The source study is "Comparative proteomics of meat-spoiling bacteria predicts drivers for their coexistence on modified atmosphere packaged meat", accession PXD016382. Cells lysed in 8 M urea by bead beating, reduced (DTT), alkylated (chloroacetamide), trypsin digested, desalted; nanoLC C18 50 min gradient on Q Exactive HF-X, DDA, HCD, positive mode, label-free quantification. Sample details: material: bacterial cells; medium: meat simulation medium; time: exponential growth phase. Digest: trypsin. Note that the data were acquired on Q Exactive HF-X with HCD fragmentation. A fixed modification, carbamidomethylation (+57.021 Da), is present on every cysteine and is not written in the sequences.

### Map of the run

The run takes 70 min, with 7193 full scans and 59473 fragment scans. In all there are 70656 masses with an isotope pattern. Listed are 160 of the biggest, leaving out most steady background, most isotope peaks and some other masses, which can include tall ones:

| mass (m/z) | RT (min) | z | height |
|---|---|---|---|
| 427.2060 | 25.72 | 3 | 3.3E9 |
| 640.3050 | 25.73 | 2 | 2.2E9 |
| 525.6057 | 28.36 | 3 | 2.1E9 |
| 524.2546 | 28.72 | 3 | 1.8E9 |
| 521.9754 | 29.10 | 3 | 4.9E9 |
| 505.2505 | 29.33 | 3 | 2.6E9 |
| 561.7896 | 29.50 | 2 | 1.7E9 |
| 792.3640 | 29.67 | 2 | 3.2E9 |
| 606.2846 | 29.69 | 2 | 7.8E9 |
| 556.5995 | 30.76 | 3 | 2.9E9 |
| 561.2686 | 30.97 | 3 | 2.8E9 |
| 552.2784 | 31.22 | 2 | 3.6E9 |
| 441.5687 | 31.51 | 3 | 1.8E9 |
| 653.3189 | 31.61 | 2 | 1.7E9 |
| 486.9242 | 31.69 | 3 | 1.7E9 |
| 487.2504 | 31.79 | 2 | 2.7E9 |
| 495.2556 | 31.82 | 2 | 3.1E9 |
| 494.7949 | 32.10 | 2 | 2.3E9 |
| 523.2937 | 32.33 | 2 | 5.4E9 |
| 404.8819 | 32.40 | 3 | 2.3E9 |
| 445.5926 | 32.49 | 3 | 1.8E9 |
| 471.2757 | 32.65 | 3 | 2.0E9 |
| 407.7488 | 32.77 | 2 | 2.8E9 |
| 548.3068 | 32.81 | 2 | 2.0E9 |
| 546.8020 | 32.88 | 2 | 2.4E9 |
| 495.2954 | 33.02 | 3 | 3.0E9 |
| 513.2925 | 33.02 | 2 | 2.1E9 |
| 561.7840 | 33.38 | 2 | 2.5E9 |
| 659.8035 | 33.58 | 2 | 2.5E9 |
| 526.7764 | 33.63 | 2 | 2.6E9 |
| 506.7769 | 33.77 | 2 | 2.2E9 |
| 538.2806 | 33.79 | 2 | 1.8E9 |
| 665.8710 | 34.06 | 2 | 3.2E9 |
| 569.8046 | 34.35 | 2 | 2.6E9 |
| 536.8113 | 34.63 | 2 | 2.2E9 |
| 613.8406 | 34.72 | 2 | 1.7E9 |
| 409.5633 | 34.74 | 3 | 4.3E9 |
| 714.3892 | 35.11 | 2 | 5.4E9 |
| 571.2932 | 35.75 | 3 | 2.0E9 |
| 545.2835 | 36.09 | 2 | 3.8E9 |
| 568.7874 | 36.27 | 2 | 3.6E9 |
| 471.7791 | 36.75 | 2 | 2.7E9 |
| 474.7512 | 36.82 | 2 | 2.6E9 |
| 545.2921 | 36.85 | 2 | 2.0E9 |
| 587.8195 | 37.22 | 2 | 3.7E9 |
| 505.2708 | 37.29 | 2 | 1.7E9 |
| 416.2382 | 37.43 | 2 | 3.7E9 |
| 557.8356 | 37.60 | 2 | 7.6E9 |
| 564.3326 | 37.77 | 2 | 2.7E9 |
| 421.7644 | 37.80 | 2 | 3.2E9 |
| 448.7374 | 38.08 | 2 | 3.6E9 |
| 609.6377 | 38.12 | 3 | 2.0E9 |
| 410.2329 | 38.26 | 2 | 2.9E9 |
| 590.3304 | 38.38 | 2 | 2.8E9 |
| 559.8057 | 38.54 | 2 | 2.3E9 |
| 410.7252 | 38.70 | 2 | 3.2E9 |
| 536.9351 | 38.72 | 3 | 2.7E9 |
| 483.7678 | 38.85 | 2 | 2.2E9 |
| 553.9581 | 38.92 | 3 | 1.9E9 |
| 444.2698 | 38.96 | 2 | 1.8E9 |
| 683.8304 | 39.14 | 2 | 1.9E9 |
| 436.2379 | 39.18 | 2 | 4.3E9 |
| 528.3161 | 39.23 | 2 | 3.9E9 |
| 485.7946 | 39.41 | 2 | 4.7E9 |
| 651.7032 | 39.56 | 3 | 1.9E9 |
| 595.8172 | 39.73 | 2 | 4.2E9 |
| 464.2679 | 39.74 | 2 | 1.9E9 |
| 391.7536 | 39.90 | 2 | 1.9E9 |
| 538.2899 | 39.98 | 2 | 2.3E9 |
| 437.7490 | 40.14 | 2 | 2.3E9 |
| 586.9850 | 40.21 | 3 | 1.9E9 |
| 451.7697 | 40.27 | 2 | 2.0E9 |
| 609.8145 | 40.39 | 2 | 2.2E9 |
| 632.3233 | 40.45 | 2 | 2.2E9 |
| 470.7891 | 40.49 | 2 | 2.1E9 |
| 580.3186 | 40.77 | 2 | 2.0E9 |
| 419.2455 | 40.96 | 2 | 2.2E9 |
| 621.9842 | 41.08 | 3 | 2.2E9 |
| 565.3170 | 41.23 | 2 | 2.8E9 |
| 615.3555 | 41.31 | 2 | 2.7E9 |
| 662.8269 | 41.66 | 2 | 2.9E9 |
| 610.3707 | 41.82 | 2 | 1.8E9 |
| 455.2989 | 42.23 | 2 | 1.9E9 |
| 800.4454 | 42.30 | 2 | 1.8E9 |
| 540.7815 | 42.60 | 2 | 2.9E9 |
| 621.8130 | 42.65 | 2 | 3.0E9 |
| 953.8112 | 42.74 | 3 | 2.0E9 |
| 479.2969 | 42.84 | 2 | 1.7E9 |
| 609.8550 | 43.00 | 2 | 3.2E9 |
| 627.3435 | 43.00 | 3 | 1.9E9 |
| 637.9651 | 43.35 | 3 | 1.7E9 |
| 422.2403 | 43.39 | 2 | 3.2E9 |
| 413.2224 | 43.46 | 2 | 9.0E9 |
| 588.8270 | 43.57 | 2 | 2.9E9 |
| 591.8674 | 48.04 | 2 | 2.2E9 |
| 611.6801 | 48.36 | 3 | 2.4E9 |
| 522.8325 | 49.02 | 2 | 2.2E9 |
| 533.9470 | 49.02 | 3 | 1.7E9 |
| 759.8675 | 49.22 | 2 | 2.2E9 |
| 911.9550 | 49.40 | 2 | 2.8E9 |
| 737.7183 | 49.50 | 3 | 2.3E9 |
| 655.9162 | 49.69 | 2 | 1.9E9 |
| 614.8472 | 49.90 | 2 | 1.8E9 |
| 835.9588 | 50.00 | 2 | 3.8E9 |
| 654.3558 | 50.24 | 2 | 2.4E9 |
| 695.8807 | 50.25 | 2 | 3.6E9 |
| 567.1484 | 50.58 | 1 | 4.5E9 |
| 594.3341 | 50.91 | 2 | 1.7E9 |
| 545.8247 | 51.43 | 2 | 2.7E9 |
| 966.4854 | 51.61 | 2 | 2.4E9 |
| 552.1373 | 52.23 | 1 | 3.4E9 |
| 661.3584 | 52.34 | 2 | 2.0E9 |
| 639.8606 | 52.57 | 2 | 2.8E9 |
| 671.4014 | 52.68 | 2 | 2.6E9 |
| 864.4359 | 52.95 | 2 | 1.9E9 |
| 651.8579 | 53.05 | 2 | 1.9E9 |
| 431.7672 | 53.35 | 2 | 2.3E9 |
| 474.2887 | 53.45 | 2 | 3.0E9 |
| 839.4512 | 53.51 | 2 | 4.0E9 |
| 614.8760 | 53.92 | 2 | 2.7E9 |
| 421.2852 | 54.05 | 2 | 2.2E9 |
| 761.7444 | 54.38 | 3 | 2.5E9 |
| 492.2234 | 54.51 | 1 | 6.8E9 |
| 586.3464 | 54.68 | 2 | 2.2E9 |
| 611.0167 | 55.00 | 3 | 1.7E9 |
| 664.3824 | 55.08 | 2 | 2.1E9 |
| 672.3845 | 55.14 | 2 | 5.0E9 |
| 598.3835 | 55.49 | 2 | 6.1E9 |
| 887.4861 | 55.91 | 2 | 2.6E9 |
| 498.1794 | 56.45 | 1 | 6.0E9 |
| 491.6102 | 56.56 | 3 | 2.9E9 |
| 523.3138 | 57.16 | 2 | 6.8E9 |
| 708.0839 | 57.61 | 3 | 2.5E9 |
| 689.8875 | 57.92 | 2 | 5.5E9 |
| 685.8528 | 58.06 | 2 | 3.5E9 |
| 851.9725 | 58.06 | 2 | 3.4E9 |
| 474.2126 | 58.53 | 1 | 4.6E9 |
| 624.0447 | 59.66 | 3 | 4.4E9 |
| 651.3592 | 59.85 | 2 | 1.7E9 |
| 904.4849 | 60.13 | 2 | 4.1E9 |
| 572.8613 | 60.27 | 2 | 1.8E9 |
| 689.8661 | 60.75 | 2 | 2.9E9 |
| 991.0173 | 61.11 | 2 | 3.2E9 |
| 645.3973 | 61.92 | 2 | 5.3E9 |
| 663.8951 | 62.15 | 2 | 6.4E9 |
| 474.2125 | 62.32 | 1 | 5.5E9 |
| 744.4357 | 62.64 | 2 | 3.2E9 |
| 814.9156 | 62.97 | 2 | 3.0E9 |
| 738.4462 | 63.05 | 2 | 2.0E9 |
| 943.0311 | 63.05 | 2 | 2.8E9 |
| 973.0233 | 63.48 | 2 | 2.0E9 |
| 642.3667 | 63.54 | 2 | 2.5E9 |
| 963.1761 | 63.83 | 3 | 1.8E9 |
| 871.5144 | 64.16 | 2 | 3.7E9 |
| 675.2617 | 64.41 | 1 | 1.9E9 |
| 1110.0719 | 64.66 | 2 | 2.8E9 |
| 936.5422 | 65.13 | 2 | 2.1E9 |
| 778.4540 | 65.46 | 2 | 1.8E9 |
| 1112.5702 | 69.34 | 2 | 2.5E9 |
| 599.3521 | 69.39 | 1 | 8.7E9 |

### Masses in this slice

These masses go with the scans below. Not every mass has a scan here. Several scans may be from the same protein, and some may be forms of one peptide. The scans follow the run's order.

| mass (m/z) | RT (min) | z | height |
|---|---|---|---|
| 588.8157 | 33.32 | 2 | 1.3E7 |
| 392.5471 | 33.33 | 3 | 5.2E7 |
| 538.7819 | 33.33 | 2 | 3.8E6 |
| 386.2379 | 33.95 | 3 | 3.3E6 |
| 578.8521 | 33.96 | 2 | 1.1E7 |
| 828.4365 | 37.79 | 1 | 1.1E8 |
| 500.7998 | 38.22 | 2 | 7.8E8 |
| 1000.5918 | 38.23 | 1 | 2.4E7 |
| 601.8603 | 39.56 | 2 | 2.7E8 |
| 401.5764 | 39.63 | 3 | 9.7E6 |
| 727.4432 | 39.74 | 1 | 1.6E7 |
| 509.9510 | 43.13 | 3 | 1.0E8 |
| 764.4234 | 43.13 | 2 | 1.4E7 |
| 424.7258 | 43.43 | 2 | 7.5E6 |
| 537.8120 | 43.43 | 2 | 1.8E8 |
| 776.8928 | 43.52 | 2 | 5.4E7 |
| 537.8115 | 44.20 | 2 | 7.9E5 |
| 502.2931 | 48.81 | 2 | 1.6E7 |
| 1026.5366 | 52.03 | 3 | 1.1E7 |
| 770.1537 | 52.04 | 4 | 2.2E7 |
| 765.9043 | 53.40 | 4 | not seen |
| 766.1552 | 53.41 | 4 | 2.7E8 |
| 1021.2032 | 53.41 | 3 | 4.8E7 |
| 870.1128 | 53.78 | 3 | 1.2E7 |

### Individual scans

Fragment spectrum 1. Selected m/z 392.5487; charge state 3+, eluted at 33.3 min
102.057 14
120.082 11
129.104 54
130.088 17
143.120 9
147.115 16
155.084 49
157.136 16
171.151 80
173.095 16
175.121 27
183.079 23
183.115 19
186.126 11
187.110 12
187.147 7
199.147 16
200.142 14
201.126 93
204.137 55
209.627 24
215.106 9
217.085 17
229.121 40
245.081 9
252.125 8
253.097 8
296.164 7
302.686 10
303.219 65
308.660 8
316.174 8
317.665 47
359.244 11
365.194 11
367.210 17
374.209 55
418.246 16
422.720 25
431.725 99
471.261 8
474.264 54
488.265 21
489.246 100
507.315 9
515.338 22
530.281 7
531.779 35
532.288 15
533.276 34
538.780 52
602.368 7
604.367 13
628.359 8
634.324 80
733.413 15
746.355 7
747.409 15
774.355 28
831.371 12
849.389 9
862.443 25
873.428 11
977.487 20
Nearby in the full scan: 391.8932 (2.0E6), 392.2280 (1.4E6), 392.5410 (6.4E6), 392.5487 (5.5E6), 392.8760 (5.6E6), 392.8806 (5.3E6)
Match: VVDEMRLEGK
Reliability: 0.99
Labelled peaks:
489.246	y8++
171.151	a2
204.137	y2
129.104	y1-H2O
538.780	y9++
977.487	y8
130.088	y1-NH3
367.210	y6++
199.147	b2
147.115	y1
733.413	y6
102.057	Imm-E
187.110	y2-NH3
186.126	y2-H2O
530.281	int. EMRL
296.164	b3-H2O
602.368	y5
Apparently also in the isolation window: EALDLTDDKR (3+), giving y1 175.121, y2 303.219, y3 418.246, y4 533.276, y5 634.324, y6 747.409, y7 862.443

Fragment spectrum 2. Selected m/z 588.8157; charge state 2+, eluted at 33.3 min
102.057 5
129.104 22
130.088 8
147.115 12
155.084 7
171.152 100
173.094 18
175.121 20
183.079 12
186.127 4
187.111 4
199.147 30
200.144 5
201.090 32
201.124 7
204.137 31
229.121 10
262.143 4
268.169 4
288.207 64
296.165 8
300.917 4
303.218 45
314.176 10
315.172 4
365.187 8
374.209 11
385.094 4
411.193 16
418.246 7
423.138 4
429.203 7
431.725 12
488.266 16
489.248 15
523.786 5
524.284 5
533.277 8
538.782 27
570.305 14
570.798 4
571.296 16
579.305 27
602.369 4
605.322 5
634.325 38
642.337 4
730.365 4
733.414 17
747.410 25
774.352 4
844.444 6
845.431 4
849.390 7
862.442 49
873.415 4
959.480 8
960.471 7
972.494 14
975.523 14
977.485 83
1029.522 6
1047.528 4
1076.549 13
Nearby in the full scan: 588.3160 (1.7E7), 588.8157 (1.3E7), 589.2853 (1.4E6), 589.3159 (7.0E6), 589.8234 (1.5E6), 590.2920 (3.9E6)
Match: VVDEMRLEGK picked at isotope +1
Reliability: 0.99
Labelled peaks:
171.152	a2
977.485	y8
204.137	y2
199.147	b2
579.305	p-H2O++
538.782	y9++
129.104	y1-H2O
733.414	y6
489.248	y8++
972.494	b8
1076.549	y9
147.115	y1
314.176	b3
296.165	b3-H2O
130.088	y1-NH3
959.480	y8-H2O
1029.522	b9
844.444	y7-H2O
102.057	Imm-E
845.431	y7-NH3
730.365	b6
187.111	y2-NH3
315.172	y3-H2O
186.127	y2-H2O
602.369	y5

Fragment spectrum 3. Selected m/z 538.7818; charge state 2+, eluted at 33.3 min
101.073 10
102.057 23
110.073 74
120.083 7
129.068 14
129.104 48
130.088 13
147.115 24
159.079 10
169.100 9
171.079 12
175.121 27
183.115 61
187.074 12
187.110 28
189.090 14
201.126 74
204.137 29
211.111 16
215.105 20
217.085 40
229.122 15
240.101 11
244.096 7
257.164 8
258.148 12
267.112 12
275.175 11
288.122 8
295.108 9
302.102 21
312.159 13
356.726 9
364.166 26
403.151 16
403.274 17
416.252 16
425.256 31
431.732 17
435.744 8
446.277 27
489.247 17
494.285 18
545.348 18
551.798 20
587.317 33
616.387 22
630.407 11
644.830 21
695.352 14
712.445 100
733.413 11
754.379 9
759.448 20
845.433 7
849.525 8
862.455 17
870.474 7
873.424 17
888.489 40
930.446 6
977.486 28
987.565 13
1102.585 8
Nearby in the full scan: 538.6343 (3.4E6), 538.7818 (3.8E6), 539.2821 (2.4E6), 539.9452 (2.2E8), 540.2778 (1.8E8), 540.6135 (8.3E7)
Relative to scan 1, this peptide measures about 99.08 Da lighter. The two peak together, so the shorter may have broken off the longer in the ion source. Shared peaks include scan 1's y1, y2, y6, y8 and y8++.
Match: VDEMRLEGK
Reliability: 0.99
Labelled peaks:
129.104	y1-H2O
204.137	y2
187.110	a2
977.486	y8
147.115	y1
102.057	Imm-E
215.105	b2
431.732	y7++
489.247	y8++
862.455	y7
873.424	b7
130.088	y1-NH3
733.413	y6
845.433	y7-NH3
930.446	b8

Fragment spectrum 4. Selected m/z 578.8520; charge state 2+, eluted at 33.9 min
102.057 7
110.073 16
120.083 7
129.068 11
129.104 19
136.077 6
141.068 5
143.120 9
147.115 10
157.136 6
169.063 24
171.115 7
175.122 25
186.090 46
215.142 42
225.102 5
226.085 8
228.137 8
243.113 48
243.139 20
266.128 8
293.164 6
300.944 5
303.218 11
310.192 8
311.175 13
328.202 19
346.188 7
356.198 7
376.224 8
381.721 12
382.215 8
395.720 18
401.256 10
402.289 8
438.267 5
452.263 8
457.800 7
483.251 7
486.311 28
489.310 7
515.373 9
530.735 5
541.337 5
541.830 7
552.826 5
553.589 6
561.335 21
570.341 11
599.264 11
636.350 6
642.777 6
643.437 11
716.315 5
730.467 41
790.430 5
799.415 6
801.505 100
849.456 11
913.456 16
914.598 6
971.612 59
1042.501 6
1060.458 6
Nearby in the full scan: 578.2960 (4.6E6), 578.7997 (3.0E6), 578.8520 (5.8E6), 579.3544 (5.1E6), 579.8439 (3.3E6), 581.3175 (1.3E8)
Match: GQGIASQLVKR
Reliability: 0.99
Labelled peaks:
801.505	y7
971.612	y9
243.113	b3
186.090	b2
730.467	y6
486.311	y9++
175.122	y1
169.063	b2-NH3
328.202	a4
303.218	y2
643.437	y5
570.341	p-NH3++
401.256	y7++
515.373	y4
143.120	int. GI-CO
226.085	b3-NH3
402.289	y3
356.198	b4
541.830	y10-NH3++
457.800	y8++
171.115	int. GI
914.598	y8
225.102	b3-H2O
541.337	y10-H2O++

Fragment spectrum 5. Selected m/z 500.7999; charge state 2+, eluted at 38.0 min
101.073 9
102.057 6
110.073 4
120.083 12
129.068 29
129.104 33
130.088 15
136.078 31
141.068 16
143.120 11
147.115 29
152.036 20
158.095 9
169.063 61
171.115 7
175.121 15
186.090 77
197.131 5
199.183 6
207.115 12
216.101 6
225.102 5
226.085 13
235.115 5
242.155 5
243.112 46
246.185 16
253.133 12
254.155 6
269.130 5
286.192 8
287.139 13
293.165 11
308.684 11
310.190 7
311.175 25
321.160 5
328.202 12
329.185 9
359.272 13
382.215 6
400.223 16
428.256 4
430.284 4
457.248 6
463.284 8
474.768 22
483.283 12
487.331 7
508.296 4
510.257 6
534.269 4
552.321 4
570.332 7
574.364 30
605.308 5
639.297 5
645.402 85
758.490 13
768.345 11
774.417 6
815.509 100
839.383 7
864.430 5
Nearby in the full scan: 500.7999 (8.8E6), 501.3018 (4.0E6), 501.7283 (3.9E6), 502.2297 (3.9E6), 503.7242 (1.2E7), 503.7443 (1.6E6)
Relative to scan 4, the neutral mass is about 156.10 Da lighter. Shared peaks include that scan's b2 and b3. Shifted by that mass: that scan's y2 to 147.115 (y1 here), y3 to 246.185 (y2 here), y4 to 359.272 (y3 here), y5 to 487.331 (y4 here), y6 to 574.364 (y5 here).
Match: GQGIASQLVK
Reliability: 0.99
Labelled peaks:
815.509	y8
645.402	y6
186.090	b2
169.063	b2-NH3
243.112	b3
129.104	y1-H2O
574.364	y5
147.115	y1
311.175	int. SQL-H2O
400.223	int. IASQ
246.185	y2
130.088	y1-NH3
226.085	b3-NH3
758.490	y7
359.272	y3
287.139	int. ASQ
143.120	int. GI-CO
329.185	int. SQL
158.095	a2
101.073	Imm-Q
463.284	y9-H2O++
171.115	int. GI
487.331	y4
216.101	int. SQ
242.155	int. QL
225.102	b3-H2O
269.130	int. ASQ-H2O
428.256	int. SQLV

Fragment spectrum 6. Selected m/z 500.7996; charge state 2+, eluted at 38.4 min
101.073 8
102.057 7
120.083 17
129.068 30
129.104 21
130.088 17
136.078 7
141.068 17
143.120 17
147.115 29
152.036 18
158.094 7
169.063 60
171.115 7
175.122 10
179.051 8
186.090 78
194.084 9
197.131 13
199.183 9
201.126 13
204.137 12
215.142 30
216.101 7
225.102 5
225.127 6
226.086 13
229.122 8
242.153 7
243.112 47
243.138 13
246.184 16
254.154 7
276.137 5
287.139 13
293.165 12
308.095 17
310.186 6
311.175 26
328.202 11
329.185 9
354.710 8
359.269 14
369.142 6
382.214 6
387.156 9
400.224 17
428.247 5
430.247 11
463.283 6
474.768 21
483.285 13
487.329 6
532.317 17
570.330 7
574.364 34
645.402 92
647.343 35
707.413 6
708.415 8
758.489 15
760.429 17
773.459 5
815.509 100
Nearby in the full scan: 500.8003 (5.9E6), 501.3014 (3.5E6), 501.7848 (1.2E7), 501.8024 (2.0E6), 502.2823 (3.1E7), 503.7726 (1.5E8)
Same precursor as scan 5 and at about the same time. Shared peaks include scan 5's y1, y2, y3, y4, y5, y6, y7 and y8.
Match: GQGIASQLVK
Reliability: 0.99
Labelled peaks:
815.509	y8
645.402	y6
186.090	b2
169.063	b2-NH3
243.112	b3
574.364	y5
147.115	y1
311.175	int. SQL-H2O
129.104	y1-H2O
400.224	int. IASQ
130.088	y1-NH3
143.120	int. GI-CO
246.184	y2
758.489	y7
359.269	y3
226.086	b3-NH3
287.139	int. ASQ
329.185	int. SQL
101.073	Imm-Q
171.115	int. GI
158.094	a2
216.101	int. SQ
242.153	int. QL
487.329	y4
463.283	y9-H2O++
225.102	b3-H2O

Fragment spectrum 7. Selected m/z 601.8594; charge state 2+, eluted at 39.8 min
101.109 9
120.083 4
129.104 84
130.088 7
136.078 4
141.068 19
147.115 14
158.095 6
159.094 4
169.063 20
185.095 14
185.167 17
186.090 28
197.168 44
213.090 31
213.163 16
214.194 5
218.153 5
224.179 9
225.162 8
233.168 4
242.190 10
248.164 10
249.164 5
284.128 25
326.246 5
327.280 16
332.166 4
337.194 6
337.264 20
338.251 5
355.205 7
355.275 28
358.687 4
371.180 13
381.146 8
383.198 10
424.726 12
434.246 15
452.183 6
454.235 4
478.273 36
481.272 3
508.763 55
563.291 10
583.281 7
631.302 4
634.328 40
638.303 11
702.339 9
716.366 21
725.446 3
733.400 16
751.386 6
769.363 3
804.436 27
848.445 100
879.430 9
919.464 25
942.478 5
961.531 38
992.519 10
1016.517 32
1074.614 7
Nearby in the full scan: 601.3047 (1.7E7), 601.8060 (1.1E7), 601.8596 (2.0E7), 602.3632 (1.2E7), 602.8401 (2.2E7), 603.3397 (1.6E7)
Match: KIIPLCPYAK
Reliability: 0.99
Labelled peaks:
848.445	y7
129.104	y1-H2O
961.531	y8
478.273	y4
355.275	b3
337.264	b3-H2O
327.280	a3
147.115	y1
371.180	int. PLC
424.726	y7++
638.303	y5
242.190	b2
702.339	int. PLCPYA
101.109	a1
224.179	b2-H2O
225.162	b2-NH3
130.088	y1-NH3
1074.614	y9
751.386	y6
214.194	a2
218.153	y2
338.251	b3-NH3
332.166	int. PYA
631.302	int. PLCPY
136.078	Imm-Y
481.272	y8++
725.446	b6
Apparently also in the isolation window: ANPDAVAEWTK (2+), giving b2 186.090, y2 248.164, y3 434.246, y4 563.291, y5 634.328, y6 733.400, y7 804.436, y8 919.464, y9 1016.517

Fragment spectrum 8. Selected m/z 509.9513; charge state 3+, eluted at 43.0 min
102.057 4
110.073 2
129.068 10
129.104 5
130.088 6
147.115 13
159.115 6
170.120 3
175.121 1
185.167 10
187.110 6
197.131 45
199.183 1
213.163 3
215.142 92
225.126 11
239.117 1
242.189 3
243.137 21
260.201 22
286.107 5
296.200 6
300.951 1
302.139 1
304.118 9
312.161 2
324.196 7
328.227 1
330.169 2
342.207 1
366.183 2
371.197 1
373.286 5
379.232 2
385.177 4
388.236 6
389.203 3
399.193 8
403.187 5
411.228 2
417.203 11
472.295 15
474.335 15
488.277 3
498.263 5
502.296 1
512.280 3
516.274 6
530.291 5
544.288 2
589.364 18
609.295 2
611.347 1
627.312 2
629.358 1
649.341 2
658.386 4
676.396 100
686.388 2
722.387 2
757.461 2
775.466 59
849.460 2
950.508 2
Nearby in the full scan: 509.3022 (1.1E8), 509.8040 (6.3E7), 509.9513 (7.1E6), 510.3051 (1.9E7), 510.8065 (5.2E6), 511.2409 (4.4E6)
Match: VILDHTYVDPSLR
Reliability: 0.90
Labelled peaks:
472.295	y4
185.167	a2
213.163	b2
110.073	Imm-H
950.508	y8
686.388	y6
849.460	y7
544.288	y9++
649.341	y11-H2O++
175.121	y1
Apparently also in the isolation window: EIVSDTILK (2+), giving y1 147.115, b2 243.137, y2 260.201, b3 342.207, y3 373.286, y4 474.335, y5 589.364, y6 676.396, y7 775.466

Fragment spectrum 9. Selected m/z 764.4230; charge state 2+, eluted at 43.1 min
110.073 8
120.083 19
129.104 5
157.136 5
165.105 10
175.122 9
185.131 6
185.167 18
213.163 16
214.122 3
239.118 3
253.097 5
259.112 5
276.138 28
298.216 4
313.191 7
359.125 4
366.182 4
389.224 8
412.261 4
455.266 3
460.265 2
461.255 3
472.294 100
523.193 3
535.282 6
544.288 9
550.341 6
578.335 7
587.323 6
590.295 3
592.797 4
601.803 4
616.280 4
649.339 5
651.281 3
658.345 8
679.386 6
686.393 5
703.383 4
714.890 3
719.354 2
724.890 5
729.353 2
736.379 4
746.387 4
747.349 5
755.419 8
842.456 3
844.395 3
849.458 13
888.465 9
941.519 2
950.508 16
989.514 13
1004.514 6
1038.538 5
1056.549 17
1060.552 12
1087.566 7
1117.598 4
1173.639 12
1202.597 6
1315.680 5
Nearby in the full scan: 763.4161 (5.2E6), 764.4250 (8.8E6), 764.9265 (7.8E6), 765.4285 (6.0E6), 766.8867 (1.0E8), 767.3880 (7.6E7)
Same neutral mass as scan 8, at another charge and at about the same time. Shared peaks include scan 8's b2, y1, y4, y6, y7, y8 and y9++.
Match: VILDHTYVDPSLR
Reliability: 0.99
Labelled peaks:
472.294	y4
185.167	a2
1056.549	b9
950.508	y8
213.163	b2
849.458	y7
175.122	y1
544.288	y9++
755.419	p-H2O++
658.345	y11++
110.073	Imm-H
578.335	b5
1087.566	y9
535.282	y9-H2O++
1202.597	y10
679.386	b6
550.341	a5
587.323	y5
1038.538	b9-H2O
1315.680	y11
649.339	y11-H2O++
253.097	int. DH
686.393	y6
601.803	y10++
592.797	y10-H2O++
366.182	int. LDH
239.118	int. HT
842.456	b7
714.890	y12++
455.266	y4-NH3
941.519	b8
Apparently also in the isolation window: VVNVIGNGNVSTDIK (2+), giving b3 313.191, b4 412.261, y10 1004.514, y11 1117.598

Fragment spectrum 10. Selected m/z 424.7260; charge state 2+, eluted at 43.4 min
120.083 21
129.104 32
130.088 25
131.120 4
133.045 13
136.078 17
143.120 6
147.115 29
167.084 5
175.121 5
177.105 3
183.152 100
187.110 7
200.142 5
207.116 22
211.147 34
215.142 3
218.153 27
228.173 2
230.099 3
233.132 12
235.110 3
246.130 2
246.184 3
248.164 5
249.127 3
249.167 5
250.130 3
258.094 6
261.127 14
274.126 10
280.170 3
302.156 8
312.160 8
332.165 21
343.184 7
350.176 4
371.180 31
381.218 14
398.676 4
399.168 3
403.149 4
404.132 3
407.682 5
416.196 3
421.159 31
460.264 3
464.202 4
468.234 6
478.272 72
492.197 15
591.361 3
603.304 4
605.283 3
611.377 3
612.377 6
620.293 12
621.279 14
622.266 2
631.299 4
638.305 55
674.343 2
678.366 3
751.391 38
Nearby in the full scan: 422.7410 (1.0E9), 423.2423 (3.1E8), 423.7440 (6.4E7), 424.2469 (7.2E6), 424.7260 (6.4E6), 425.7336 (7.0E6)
Against scan 7, the neutral mass is about 354.27 Da lighter. Shared peaks include scan 7's y1, y2, y4, y5 and y6. Moved by the same mass: that scan's b6 to 371.180 (b3 here).
Match: PLCPYAK
Reliability: 0.99
Labelled peaks:
183.152	a2
478.272	y4
638.305	y5
751.391	y6
211.147	b2
129.104	y1-H2O
371.180	b3
421.159	int. CPY
147.115	y1
218.153	y2
130.088	y1-NH3
207.116	int. YA-CO
332.165	int. PYA
136.078	Imm-Y
492.197	int. CPYA
381.218	y3
621.279	y5-NH3
261.127	int. PY
133.045	Imm-C(cam)
233.132	int. PY-CO
274.126	int. LC
343.184	a3
468.234	b4
258.094	int. CP
200.142	y2-H2O
631.299	b5
603.304	a5
460.264	y4-H2O
235.110	int. YA
230.099	int. CP-CO
246.130	int. LC-CO

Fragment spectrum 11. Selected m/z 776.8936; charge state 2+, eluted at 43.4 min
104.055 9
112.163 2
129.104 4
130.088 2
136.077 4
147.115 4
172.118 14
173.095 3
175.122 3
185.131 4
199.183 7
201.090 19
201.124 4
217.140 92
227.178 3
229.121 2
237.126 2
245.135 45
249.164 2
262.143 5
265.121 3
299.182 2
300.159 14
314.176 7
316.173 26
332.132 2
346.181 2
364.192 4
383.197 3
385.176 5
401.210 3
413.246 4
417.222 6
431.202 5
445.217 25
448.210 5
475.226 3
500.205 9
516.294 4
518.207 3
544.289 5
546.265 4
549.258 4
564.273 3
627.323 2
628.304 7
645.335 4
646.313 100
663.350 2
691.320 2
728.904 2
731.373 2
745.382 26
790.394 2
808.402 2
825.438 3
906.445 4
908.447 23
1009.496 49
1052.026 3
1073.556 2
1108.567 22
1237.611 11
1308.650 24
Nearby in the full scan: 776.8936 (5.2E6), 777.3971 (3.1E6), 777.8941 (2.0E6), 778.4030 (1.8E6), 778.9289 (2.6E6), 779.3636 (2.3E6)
Match: MIAEVTYVPTGEDK
Reliability: 0.99
Labelled peaks:
646.313	y6
217.140	a2
1009.496	y9
245.135	b2
745.382	y7
316.173	b3
445.217	b4
1308.650	y12
908.447	y8
1108.567	y10
201.090	int. AE
300.159	int. AEV
1237.611	y11
104.055	Imm-M
500.205	int. PTGED
314.176	int. IAE
628.304	y6-H2O
417.222	a4
262.143	y2
448.210	y4
544.289	b5
385.176	int. PTGE
645.335	b6
516.294	a5
147.115	y1
136.077	Imm-Y
185.131	int. IA
413.246	int. IAEV
549.258	y5
129.104	y1-H2O
364.192	y7-H2O++
173.095	int. AE-CO
401.210	int. AEVT
265.121	int. TY
627.323	b6-H2O
808.402	b7
790.394	b7-H2O
237.126	int. TY-CO
229.121	int. EV
130.088	y1-NH3

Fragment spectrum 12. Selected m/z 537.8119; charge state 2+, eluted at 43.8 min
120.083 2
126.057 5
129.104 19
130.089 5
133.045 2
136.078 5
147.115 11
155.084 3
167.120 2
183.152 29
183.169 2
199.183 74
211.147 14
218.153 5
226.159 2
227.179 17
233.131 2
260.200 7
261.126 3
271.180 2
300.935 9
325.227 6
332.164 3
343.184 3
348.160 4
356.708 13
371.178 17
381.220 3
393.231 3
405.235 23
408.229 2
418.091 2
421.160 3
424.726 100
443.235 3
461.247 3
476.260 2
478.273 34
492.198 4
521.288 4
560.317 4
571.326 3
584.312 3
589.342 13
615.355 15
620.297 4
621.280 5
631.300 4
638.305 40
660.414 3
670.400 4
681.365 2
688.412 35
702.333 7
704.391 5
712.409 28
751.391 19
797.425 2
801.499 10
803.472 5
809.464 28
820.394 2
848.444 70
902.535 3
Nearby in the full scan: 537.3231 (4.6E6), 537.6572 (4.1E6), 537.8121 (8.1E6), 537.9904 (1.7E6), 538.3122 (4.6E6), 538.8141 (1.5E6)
Relative to scan 7, this peptide measures about 128.10 Da lighter. The peaks in common include that scan's y1, y2, y4, y5, y6, y7 and y7++. Shifted by that mass: scan 7's b3 to 227.179 (b2 here).
Match: IIPLCPYAK
Reliability: 0.99
Labelled peaks:
424.726	y7++
199.183	a2
848.444	y7
638.305	y5
478.273	y4
183.152	int. IP-CO
129.104	y1-H2O
751.391	y6
371.178	int. PLC
227.179	b2
211.147	int. IP
147.115	y1
702.333	int. PLCPYA
136.078	Imm-Y
218.153	y2
621.280	y5-NH3
130.089	y1-NH3
631.300	int. PLCPY
492.198	int. CPYA
261.126	int. PY
461.247	y4-NH3
381.220	y3
421.160	int. CPY
332.164	int. PYA
233.131	int. PY-CO
133.045	Imm-C(cam)
Apparently also in the isolation window: KPYSIVIPPPNVTGK (3+), giving b2 226.159, b4 476.260, b5 589.342, y6 615.355, b6 688.412, y7 712.409, b7 801.499, y8 809.464

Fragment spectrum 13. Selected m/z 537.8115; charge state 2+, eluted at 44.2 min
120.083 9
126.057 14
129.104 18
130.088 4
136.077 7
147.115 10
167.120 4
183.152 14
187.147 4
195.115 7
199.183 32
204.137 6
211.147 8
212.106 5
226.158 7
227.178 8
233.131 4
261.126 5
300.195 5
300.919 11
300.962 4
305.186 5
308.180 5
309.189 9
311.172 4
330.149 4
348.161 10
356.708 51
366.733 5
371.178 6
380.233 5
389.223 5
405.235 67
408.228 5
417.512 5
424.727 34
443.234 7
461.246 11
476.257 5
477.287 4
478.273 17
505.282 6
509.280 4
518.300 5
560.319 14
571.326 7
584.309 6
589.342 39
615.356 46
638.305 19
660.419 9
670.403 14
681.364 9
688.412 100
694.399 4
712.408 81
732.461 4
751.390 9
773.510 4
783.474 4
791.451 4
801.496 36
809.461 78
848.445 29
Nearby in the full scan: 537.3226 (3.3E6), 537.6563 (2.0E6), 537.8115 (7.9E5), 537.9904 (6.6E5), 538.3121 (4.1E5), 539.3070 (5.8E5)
Same precursor as scan 12 and at about the same time. Recurring here: that scan's b2, y1, y4, y5, y6, y7 and y7++.
Match: IIPLCPYAK
Reliability: 0.99
Labelled peaks:
424.727	y7++
199.183	a2
848.445	y7
638.305	y5
129.104	y1-H2O
478.273	y4
461.246	y4-NH3
147.115	y1
751.390	y6
227.178	b2
136.077	Imm-Y
130.088	y1-NH3
694.399	b6
Apparently also in the isolation window: KPYSIVIPPPNVTGK (3+), giving y2 204.137, b2 226.158, y3 305.186, b3 389.223, b4 476.257, y5 518.300, b5 589.342, y6 615.356, b6 688.412, y7 712.408, b7 801.496, y8 809.461

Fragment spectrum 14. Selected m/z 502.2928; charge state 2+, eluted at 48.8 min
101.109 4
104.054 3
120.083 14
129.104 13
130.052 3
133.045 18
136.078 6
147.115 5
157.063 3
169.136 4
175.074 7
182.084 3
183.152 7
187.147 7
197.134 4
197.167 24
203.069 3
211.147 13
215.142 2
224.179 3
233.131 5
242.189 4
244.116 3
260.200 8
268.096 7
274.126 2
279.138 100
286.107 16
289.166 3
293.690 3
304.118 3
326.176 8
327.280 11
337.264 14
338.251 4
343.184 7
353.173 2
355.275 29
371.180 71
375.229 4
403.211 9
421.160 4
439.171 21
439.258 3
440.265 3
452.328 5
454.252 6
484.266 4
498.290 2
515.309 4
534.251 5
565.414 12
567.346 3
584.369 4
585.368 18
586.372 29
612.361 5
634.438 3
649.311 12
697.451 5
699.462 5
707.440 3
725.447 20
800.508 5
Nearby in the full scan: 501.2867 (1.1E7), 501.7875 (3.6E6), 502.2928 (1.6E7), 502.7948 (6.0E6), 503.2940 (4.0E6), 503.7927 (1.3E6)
Relative to scan 7, this peptide measures about 199.13 Da lighter. The peaks in common include that scan's b2, b3 and b6. Moved by the same mass: scan 7's y4 to 279.138 (y2 here), y5 to 439.171 (y3 here), y7 to 649.311 (y5 here).
Match: KIIPLCPY
Reliability: 0.99
Labelled peaks:
279.138	y2
371.180	int. PLC
355.275	b3
439.171	y3
725.447	b6
133.045	Imm-C(cam)
337.264	b3-H2O
649.311	y5
565.414	b5
327.280	a3
136.078	Imm-Y
452.328	b4
697.451	a6
484.266	int. IPLC
338.251	b3-NH3
421.160	y3-H2O
242.189	b2
101.109	a1
224.179	b2-H2O
182.084	y1
707.440	b6-H2O

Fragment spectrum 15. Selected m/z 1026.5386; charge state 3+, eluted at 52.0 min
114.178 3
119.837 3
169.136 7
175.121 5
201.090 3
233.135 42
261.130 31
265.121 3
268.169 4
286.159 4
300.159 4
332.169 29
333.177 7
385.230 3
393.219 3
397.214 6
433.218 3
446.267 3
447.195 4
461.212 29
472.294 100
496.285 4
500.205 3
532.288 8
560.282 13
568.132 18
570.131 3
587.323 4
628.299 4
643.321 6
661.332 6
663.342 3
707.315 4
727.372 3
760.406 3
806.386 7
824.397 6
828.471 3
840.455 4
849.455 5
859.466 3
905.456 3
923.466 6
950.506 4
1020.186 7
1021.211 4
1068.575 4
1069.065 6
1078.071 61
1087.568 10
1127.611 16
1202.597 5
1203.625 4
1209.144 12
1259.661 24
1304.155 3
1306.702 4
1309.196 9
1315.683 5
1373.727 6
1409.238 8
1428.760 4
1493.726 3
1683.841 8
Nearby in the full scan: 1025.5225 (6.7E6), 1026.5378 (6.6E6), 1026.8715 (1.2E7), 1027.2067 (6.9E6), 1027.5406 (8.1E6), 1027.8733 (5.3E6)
Compared with scan 8, the neutral mass is about 1549.76 Da heavier. Shared peaks include that scan's y1, y4, y7 and y8.
Match: M(ox)IAEVTYVPTGEDKVILDHTYVDPSLR
Reliability: 0.99
Labelled peaks:
472.294	y4
1078.071	y19++
233.135	a2
261.130	b2
332.169	b3
461.212	b4
1259.661	y22++
1127.611	y20++
560.282	b5
1209.144	y21++
1087.568	y9
1309.196	y23++
532.288	a5
1409.238	y25++
806.386	b7-H2O
824.397	b7
661.332	b6
397.214	b4-CH4SO
923.466	b8
643.321	b6-H2O
1373.727	y24++
1069.065	y19-H2O++
1202.597	y10
1315.683	y11
175.121	y1
849.455	y7
1428.760	y12
950.506	y8
300.159	int. AEV
587.323	y5
268.169	b3-CH4SO
628.299	int. PTGEDK
496.285	b5-CH4SO
433.218	a4
500.205	int. PTGED
828.471	y14++
265.121	int. TY
905.456	b8-H2O
201.090	int. AE
859.466	b8-CH4SO

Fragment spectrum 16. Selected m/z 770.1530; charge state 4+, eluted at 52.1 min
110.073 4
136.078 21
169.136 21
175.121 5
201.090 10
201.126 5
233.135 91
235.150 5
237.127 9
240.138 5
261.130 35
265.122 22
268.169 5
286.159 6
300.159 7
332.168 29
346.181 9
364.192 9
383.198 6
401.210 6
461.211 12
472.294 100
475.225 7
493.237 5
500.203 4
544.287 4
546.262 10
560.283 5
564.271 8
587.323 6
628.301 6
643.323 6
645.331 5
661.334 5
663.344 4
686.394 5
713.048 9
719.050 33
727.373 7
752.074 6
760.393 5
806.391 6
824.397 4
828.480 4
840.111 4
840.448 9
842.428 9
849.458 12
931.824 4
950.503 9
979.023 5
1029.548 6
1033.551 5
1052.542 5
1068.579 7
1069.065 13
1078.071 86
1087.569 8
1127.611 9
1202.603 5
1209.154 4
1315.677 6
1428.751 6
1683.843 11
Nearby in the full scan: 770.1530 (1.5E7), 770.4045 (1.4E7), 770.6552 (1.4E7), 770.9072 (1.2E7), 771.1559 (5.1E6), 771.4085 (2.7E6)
Same neutral mass as scan 15, in a different charge state and at about the same time. Recurring here: scan 15's y7, y8, y9, y10, y11, y14++, y19++ and y20++.
Match: M(ox)IAEVTYVPTGEDKVILDHTYVDPSLR
Reliability: 0.99
Labelled peaks:
472.294	y4
233.135	a2
1078.071	y19++
261.130	b2
719.050	y19+++
332.168	b3
265.122	int. TY
136.078	Imm-Y
1069.065	y19-H2O++
461.211	b4
849.458	y7
201.090	int. AE
237.127	int. TY-CO
950.503	y8
364.192	int. VTY
1127.611	y20++
346.181	int. VTY-H2O
840.448	y22+++ isotope
1087.569	y9
475.225	int. YVDP
300.159	int. AEV
752.074	y20+++
643.323	b6-H2O
806.391	b7-H2O
587.323	y5
401.210	int. AEVT
628.301	int. PTGEDK
1315.677	y11
1029.548	y18++
268.169	b3-CH4SO
201.126	int. VT
175.121	y1
686.394	y6
979.023	y17++
760.393	b7-CH4SO
661.334	b6
560.283	b5
1202.603	y10
493.237	int. EVTY
500.203	int. PTGED
110.073	Imm-H
544.287	y9++
824.397	b7
828.480	y14++
840.111	y22+++

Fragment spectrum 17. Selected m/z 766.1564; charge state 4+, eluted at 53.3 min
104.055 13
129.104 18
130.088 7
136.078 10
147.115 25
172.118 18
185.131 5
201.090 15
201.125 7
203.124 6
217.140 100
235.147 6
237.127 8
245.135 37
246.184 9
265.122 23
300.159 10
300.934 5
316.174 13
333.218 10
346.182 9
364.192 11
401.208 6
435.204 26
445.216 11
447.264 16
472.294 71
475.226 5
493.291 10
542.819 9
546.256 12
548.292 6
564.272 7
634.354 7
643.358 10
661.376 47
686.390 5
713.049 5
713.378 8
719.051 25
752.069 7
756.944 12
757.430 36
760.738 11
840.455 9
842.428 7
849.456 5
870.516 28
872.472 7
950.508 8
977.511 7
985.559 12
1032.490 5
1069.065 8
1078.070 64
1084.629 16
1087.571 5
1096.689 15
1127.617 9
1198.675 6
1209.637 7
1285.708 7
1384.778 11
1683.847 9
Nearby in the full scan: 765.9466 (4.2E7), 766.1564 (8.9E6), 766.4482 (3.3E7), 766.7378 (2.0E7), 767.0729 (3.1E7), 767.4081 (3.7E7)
Compared with scan 16, the neutral mass is about 15.99 Da lighter. Shared peaks include that scan's y6, y7, y8, y9, y19++, y19+++, y20++ and y20+++. Shifted by that mass: scan 16's b3 to 316.174, b4 to 445.216.
Match: MIAEVTYVPTGEDKVILDHTYVDPSLR
Reliability: 0.90
Labelled peaks:
217.140	a2
472.294	y4
1078.070	y19++
245.135	b2
719.051	y19+++
265.122	int. TY
201.090	int. AE
316.174	b3
104.055	Imm-M
445.216	b4
364.192	int. VTY
300.159	int. AEV
136.078	Imm-Y
346.182	int. VTY-H2O
1127.617	y20++
1069.065	y19-H2O++
237.127	int. TY-CO
950.508	y8
977.511	y26+++
752.069	y20+++
201.125	int. VT
401.208	int. AEVT
475.226	int. YVDP
849.456	y7
185.131	int. IA
1087.571	y9
686.390	y6
Apparently also in the isolation window: RYDLIPNLVNSVK (2+), giving y1 147.115, y2 246.184, y3 333.218, b3 435.204, y4 447.264, b4 548.292, b5 661.376, y8 870.516, b7 872.472, b8 985.559, b9 1084.629, y10 1096.689, b10 1198.675, b11 1285.708, b12 1384.778

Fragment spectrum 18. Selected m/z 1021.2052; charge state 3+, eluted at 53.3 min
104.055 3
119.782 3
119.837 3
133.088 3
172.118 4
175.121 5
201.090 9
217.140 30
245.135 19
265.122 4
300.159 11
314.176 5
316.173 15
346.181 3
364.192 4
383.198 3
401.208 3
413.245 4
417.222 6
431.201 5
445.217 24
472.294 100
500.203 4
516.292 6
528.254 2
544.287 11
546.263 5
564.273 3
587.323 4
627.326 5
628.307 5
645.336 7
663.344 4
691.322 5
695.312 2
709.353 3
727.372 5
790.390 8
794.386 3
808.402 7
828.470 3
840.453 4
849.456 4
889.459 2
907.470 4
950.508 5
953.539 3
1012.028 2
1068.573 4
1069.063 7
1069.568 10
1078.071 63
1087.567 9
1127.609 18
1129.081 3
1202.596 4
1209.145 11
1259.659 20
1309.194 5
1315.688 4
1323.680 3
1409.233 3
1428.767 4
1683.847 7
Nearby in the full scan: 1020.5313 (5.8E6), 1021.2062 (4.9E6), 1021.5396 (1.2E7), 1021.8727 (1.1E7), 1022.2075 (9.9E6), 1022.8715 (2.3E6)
Same neutral mass as scan 17, in a different charge state and at about the same time. Recurring here: scan 17's b3, b4, y4, y7, y8, y9, y19++ and y20++.
Match: MIAEVTYVPTGEDKVILDHTYVDPSLR
Reliability: 0.99
Labelled peaks:
472.294	y4
1078.071	y19++
217.140	a2
445.217	b4
1259.659	y22++
245.135	b2
1127.609	y20++
316.173	b3
1209.145	y21++
300.159	int. AEV
544.287	b5
1069.568	y19-H2O++ isotope
1087.567	y9
201.090	int. AE
790.390	b7-H2O
645.336	b6
1069.063	y19-H2O++
808.402	b7
417.222	a4
516.292	a5
627.326	b6-H2O
1309.194	y23++
175.121	y1
950.508	y8
314.176	int. IAE
587.323	y5
1315.688	y11
907.470	b8
413.245	int. IAEV
1202.596	y10
849.456	y7
1428.767	y12
265.122	int. TY
364.192	int. VTY
500.203	int. PTGED
1409.233	y25++
401.208	int. AEVT
346.181	int. VTY-H2O
104.055	Imm-M
828.470	y14++
889.459	b8-H2O

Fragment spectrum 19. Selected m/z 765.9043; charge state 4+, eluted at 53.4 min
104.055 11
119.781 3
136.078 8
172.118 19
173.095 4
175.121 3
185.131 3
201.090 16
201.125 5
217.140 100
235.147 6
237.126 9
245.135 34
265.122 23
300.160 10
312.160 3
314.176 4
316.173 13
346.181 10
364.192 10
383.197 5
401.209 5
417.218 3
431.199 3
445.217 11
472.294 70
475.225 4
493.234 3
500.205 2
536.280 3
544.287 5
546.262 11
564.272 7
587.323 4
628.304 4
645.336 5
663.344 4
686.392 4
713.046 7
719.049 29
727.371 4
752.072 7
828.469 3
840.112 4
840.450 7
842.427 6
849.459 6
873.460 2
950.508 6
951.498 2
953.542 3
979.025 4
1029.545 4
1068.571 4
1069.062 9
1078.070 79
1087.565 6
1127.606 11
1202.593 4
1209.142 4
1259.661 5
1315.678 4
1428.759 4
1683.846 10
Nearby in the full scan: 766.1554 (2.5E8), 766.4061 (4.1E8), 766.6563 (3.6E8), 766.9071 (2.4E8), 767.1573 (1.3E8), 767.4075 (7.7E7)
Match: unidentified

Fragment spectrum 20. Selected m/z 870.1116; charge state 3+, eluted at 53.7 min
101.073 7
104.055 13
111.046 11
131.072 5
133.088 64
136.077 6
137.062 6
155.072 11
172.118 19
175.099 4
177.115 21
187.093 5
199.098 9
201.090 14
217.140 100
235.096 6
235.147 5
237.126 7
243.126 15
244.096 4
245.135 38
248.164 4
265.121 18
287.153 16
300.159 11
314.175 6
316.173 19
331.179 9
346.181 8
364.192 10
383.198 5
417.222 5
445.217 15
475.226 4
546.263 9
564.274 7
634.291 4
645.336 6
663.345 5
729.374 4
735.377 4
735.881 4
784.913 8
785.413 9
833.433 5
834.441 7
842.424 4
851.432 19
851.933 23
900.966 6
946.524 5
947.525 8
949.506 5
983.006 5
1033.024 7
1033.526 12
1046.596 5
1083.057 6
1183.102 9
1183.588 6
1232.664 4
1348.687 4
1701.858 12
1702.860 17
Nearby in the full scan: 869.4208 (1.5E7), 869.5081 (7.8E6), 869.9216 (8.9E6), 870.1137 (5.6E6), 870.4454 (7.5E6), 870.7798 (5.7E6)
Against scan 18, the neutral mass is about 453.28 Da lighter. Shared peaks include scan 18's b2, b3, b4 and b6. Moved by the same mass, divided by the ion's charge: scan 18's y9 to 634.291 (y5 here), y19++ to 851.432 (y15++ here), y20++ to 900.966 (y16++ here), y22++ to 1033.024 (y18++ here).
Match: MIAEVTYVPTGEDKVILDHTYVD
Reliability: 0.90
Labelled peaks:
217.140	a2
245.135	b2
851.933	y15++ isotope
851.432	y15++
316.173	b3
1702.860	y15 isotope
445.217	b4
104.055	Imm-M
1033.526	y18++ isotope
1701.858	y15
300.159	int. AEV
364.192	int. VTY
346.181	int. VTY-H2O
1033.024	y18++
900.966	y16++
314.175	int. IAE
136.077	Imm-Y
645.336	b6
417.222	a4
634.291	y5
842.424	y15-H2O++

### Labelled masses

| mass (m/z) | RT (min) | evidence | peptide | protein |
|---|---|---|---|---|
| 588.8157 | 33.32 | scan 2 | VVDEMRLEGK picked at isotope +1 | N-acetyltransferase (A0A2R7ZX64) |
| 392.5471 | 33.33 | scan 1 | VVDEMRLEGK | N-acetyltransferase (A0A2R7ZX64) |
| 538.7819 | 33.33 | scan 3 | VDEMRLEGK | N-acetyltransferase (A0A2R7ZX64) |
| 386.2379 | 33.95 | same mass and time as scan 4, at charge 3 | GQGIASQLVKR | N-acetyltransferase (A0A2R7ZX64) |
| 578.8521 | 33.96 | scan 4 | GQGIASQLVKR | N-acetyltransferase (A0A2R7ZX64) |
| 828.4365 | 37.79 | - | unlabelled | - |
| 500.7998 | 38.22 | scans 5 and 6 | GQGIASQLVK | N-acetyltransferase (A0A2R7ZX64) |
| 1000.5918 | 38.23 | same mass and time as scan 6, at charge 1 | GQGIASQLVK | N-acetyltransferase (A0A2R7ZX64) |
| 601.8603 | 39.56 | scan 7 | KIIPLCPYAK | N-acetyltransferase (A0A2R7ZX64) |
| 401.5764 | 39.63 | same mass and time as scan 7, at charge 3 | KIIPLCPYAK | N-acetyltransferase (A0A2R7ZX64) |
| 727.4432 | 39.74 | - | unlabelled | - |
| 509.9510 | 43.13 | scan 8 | VILDHTYVDPSLR | N-acetyltransferase (A0A2R7ZX64) |
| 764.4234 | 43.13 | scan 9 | VILDHTYVDPSLR | N-acetyltransferase (A0A2R7ZX64) |
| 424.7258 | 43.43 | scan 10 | PLCPYAK | N-acetyltransferase (A0A2R7ZX64) |
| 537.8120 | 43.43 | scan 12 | IIPLCPYAK | N-acetyltransferase (A0A2R7ZX64) |
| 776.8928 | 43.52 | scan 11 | MIAEVTYVPTGEDK | N-acetyltransferase (A0A2R7ZX64) |
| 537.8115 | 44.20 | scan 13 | IIPLCPYAK | N-acetyltransferase (A0A2R7ZX64) |
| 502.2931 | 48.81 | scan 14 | KIIPLCPY | N-acetyltransferase (A0A2R7ZX64) |
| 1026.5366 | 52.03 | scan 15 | M(ox)IAEVTYVPTGEDKVILDHTYVDPSLR | N-acetyltransferase (A0A2R7ZX64) |
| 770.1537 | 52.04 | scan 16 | M(ox)IAEVTYVPTGEDKVILDHTYVDPSLR | N-acetyltransferase (A0A2R7ZX64) |
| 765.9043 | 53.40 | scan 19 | unlabelled | - |
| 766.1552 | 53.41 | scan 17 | MIAEVTYVPTGEDKVILDHTYVDPSLR | N-acetyltransferase (A0A2R7ZX64) |
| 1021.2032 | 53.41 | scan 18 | MIAEVTYVPTGEDKVILDHTYVDPSLR | N-acetyltransferase (A0A2R7ZX64) |
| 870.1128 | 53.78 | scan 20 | MIAEVTYVPTGEDKVILDHTYVD | N-acetyltransferase (A0A2R7ZX64) |

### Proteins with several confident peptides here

- Scans 1, 2, 3, 4, 5, 6, 7, 8, 9, 10, 11, 12, 13, 14, 15, 16, 17, 18 and 20: 12 peptides of N-acetyltransferase (CKN69_00025, A0A2R7ZX64). These scans cover residues 19-76 of its 90 residues.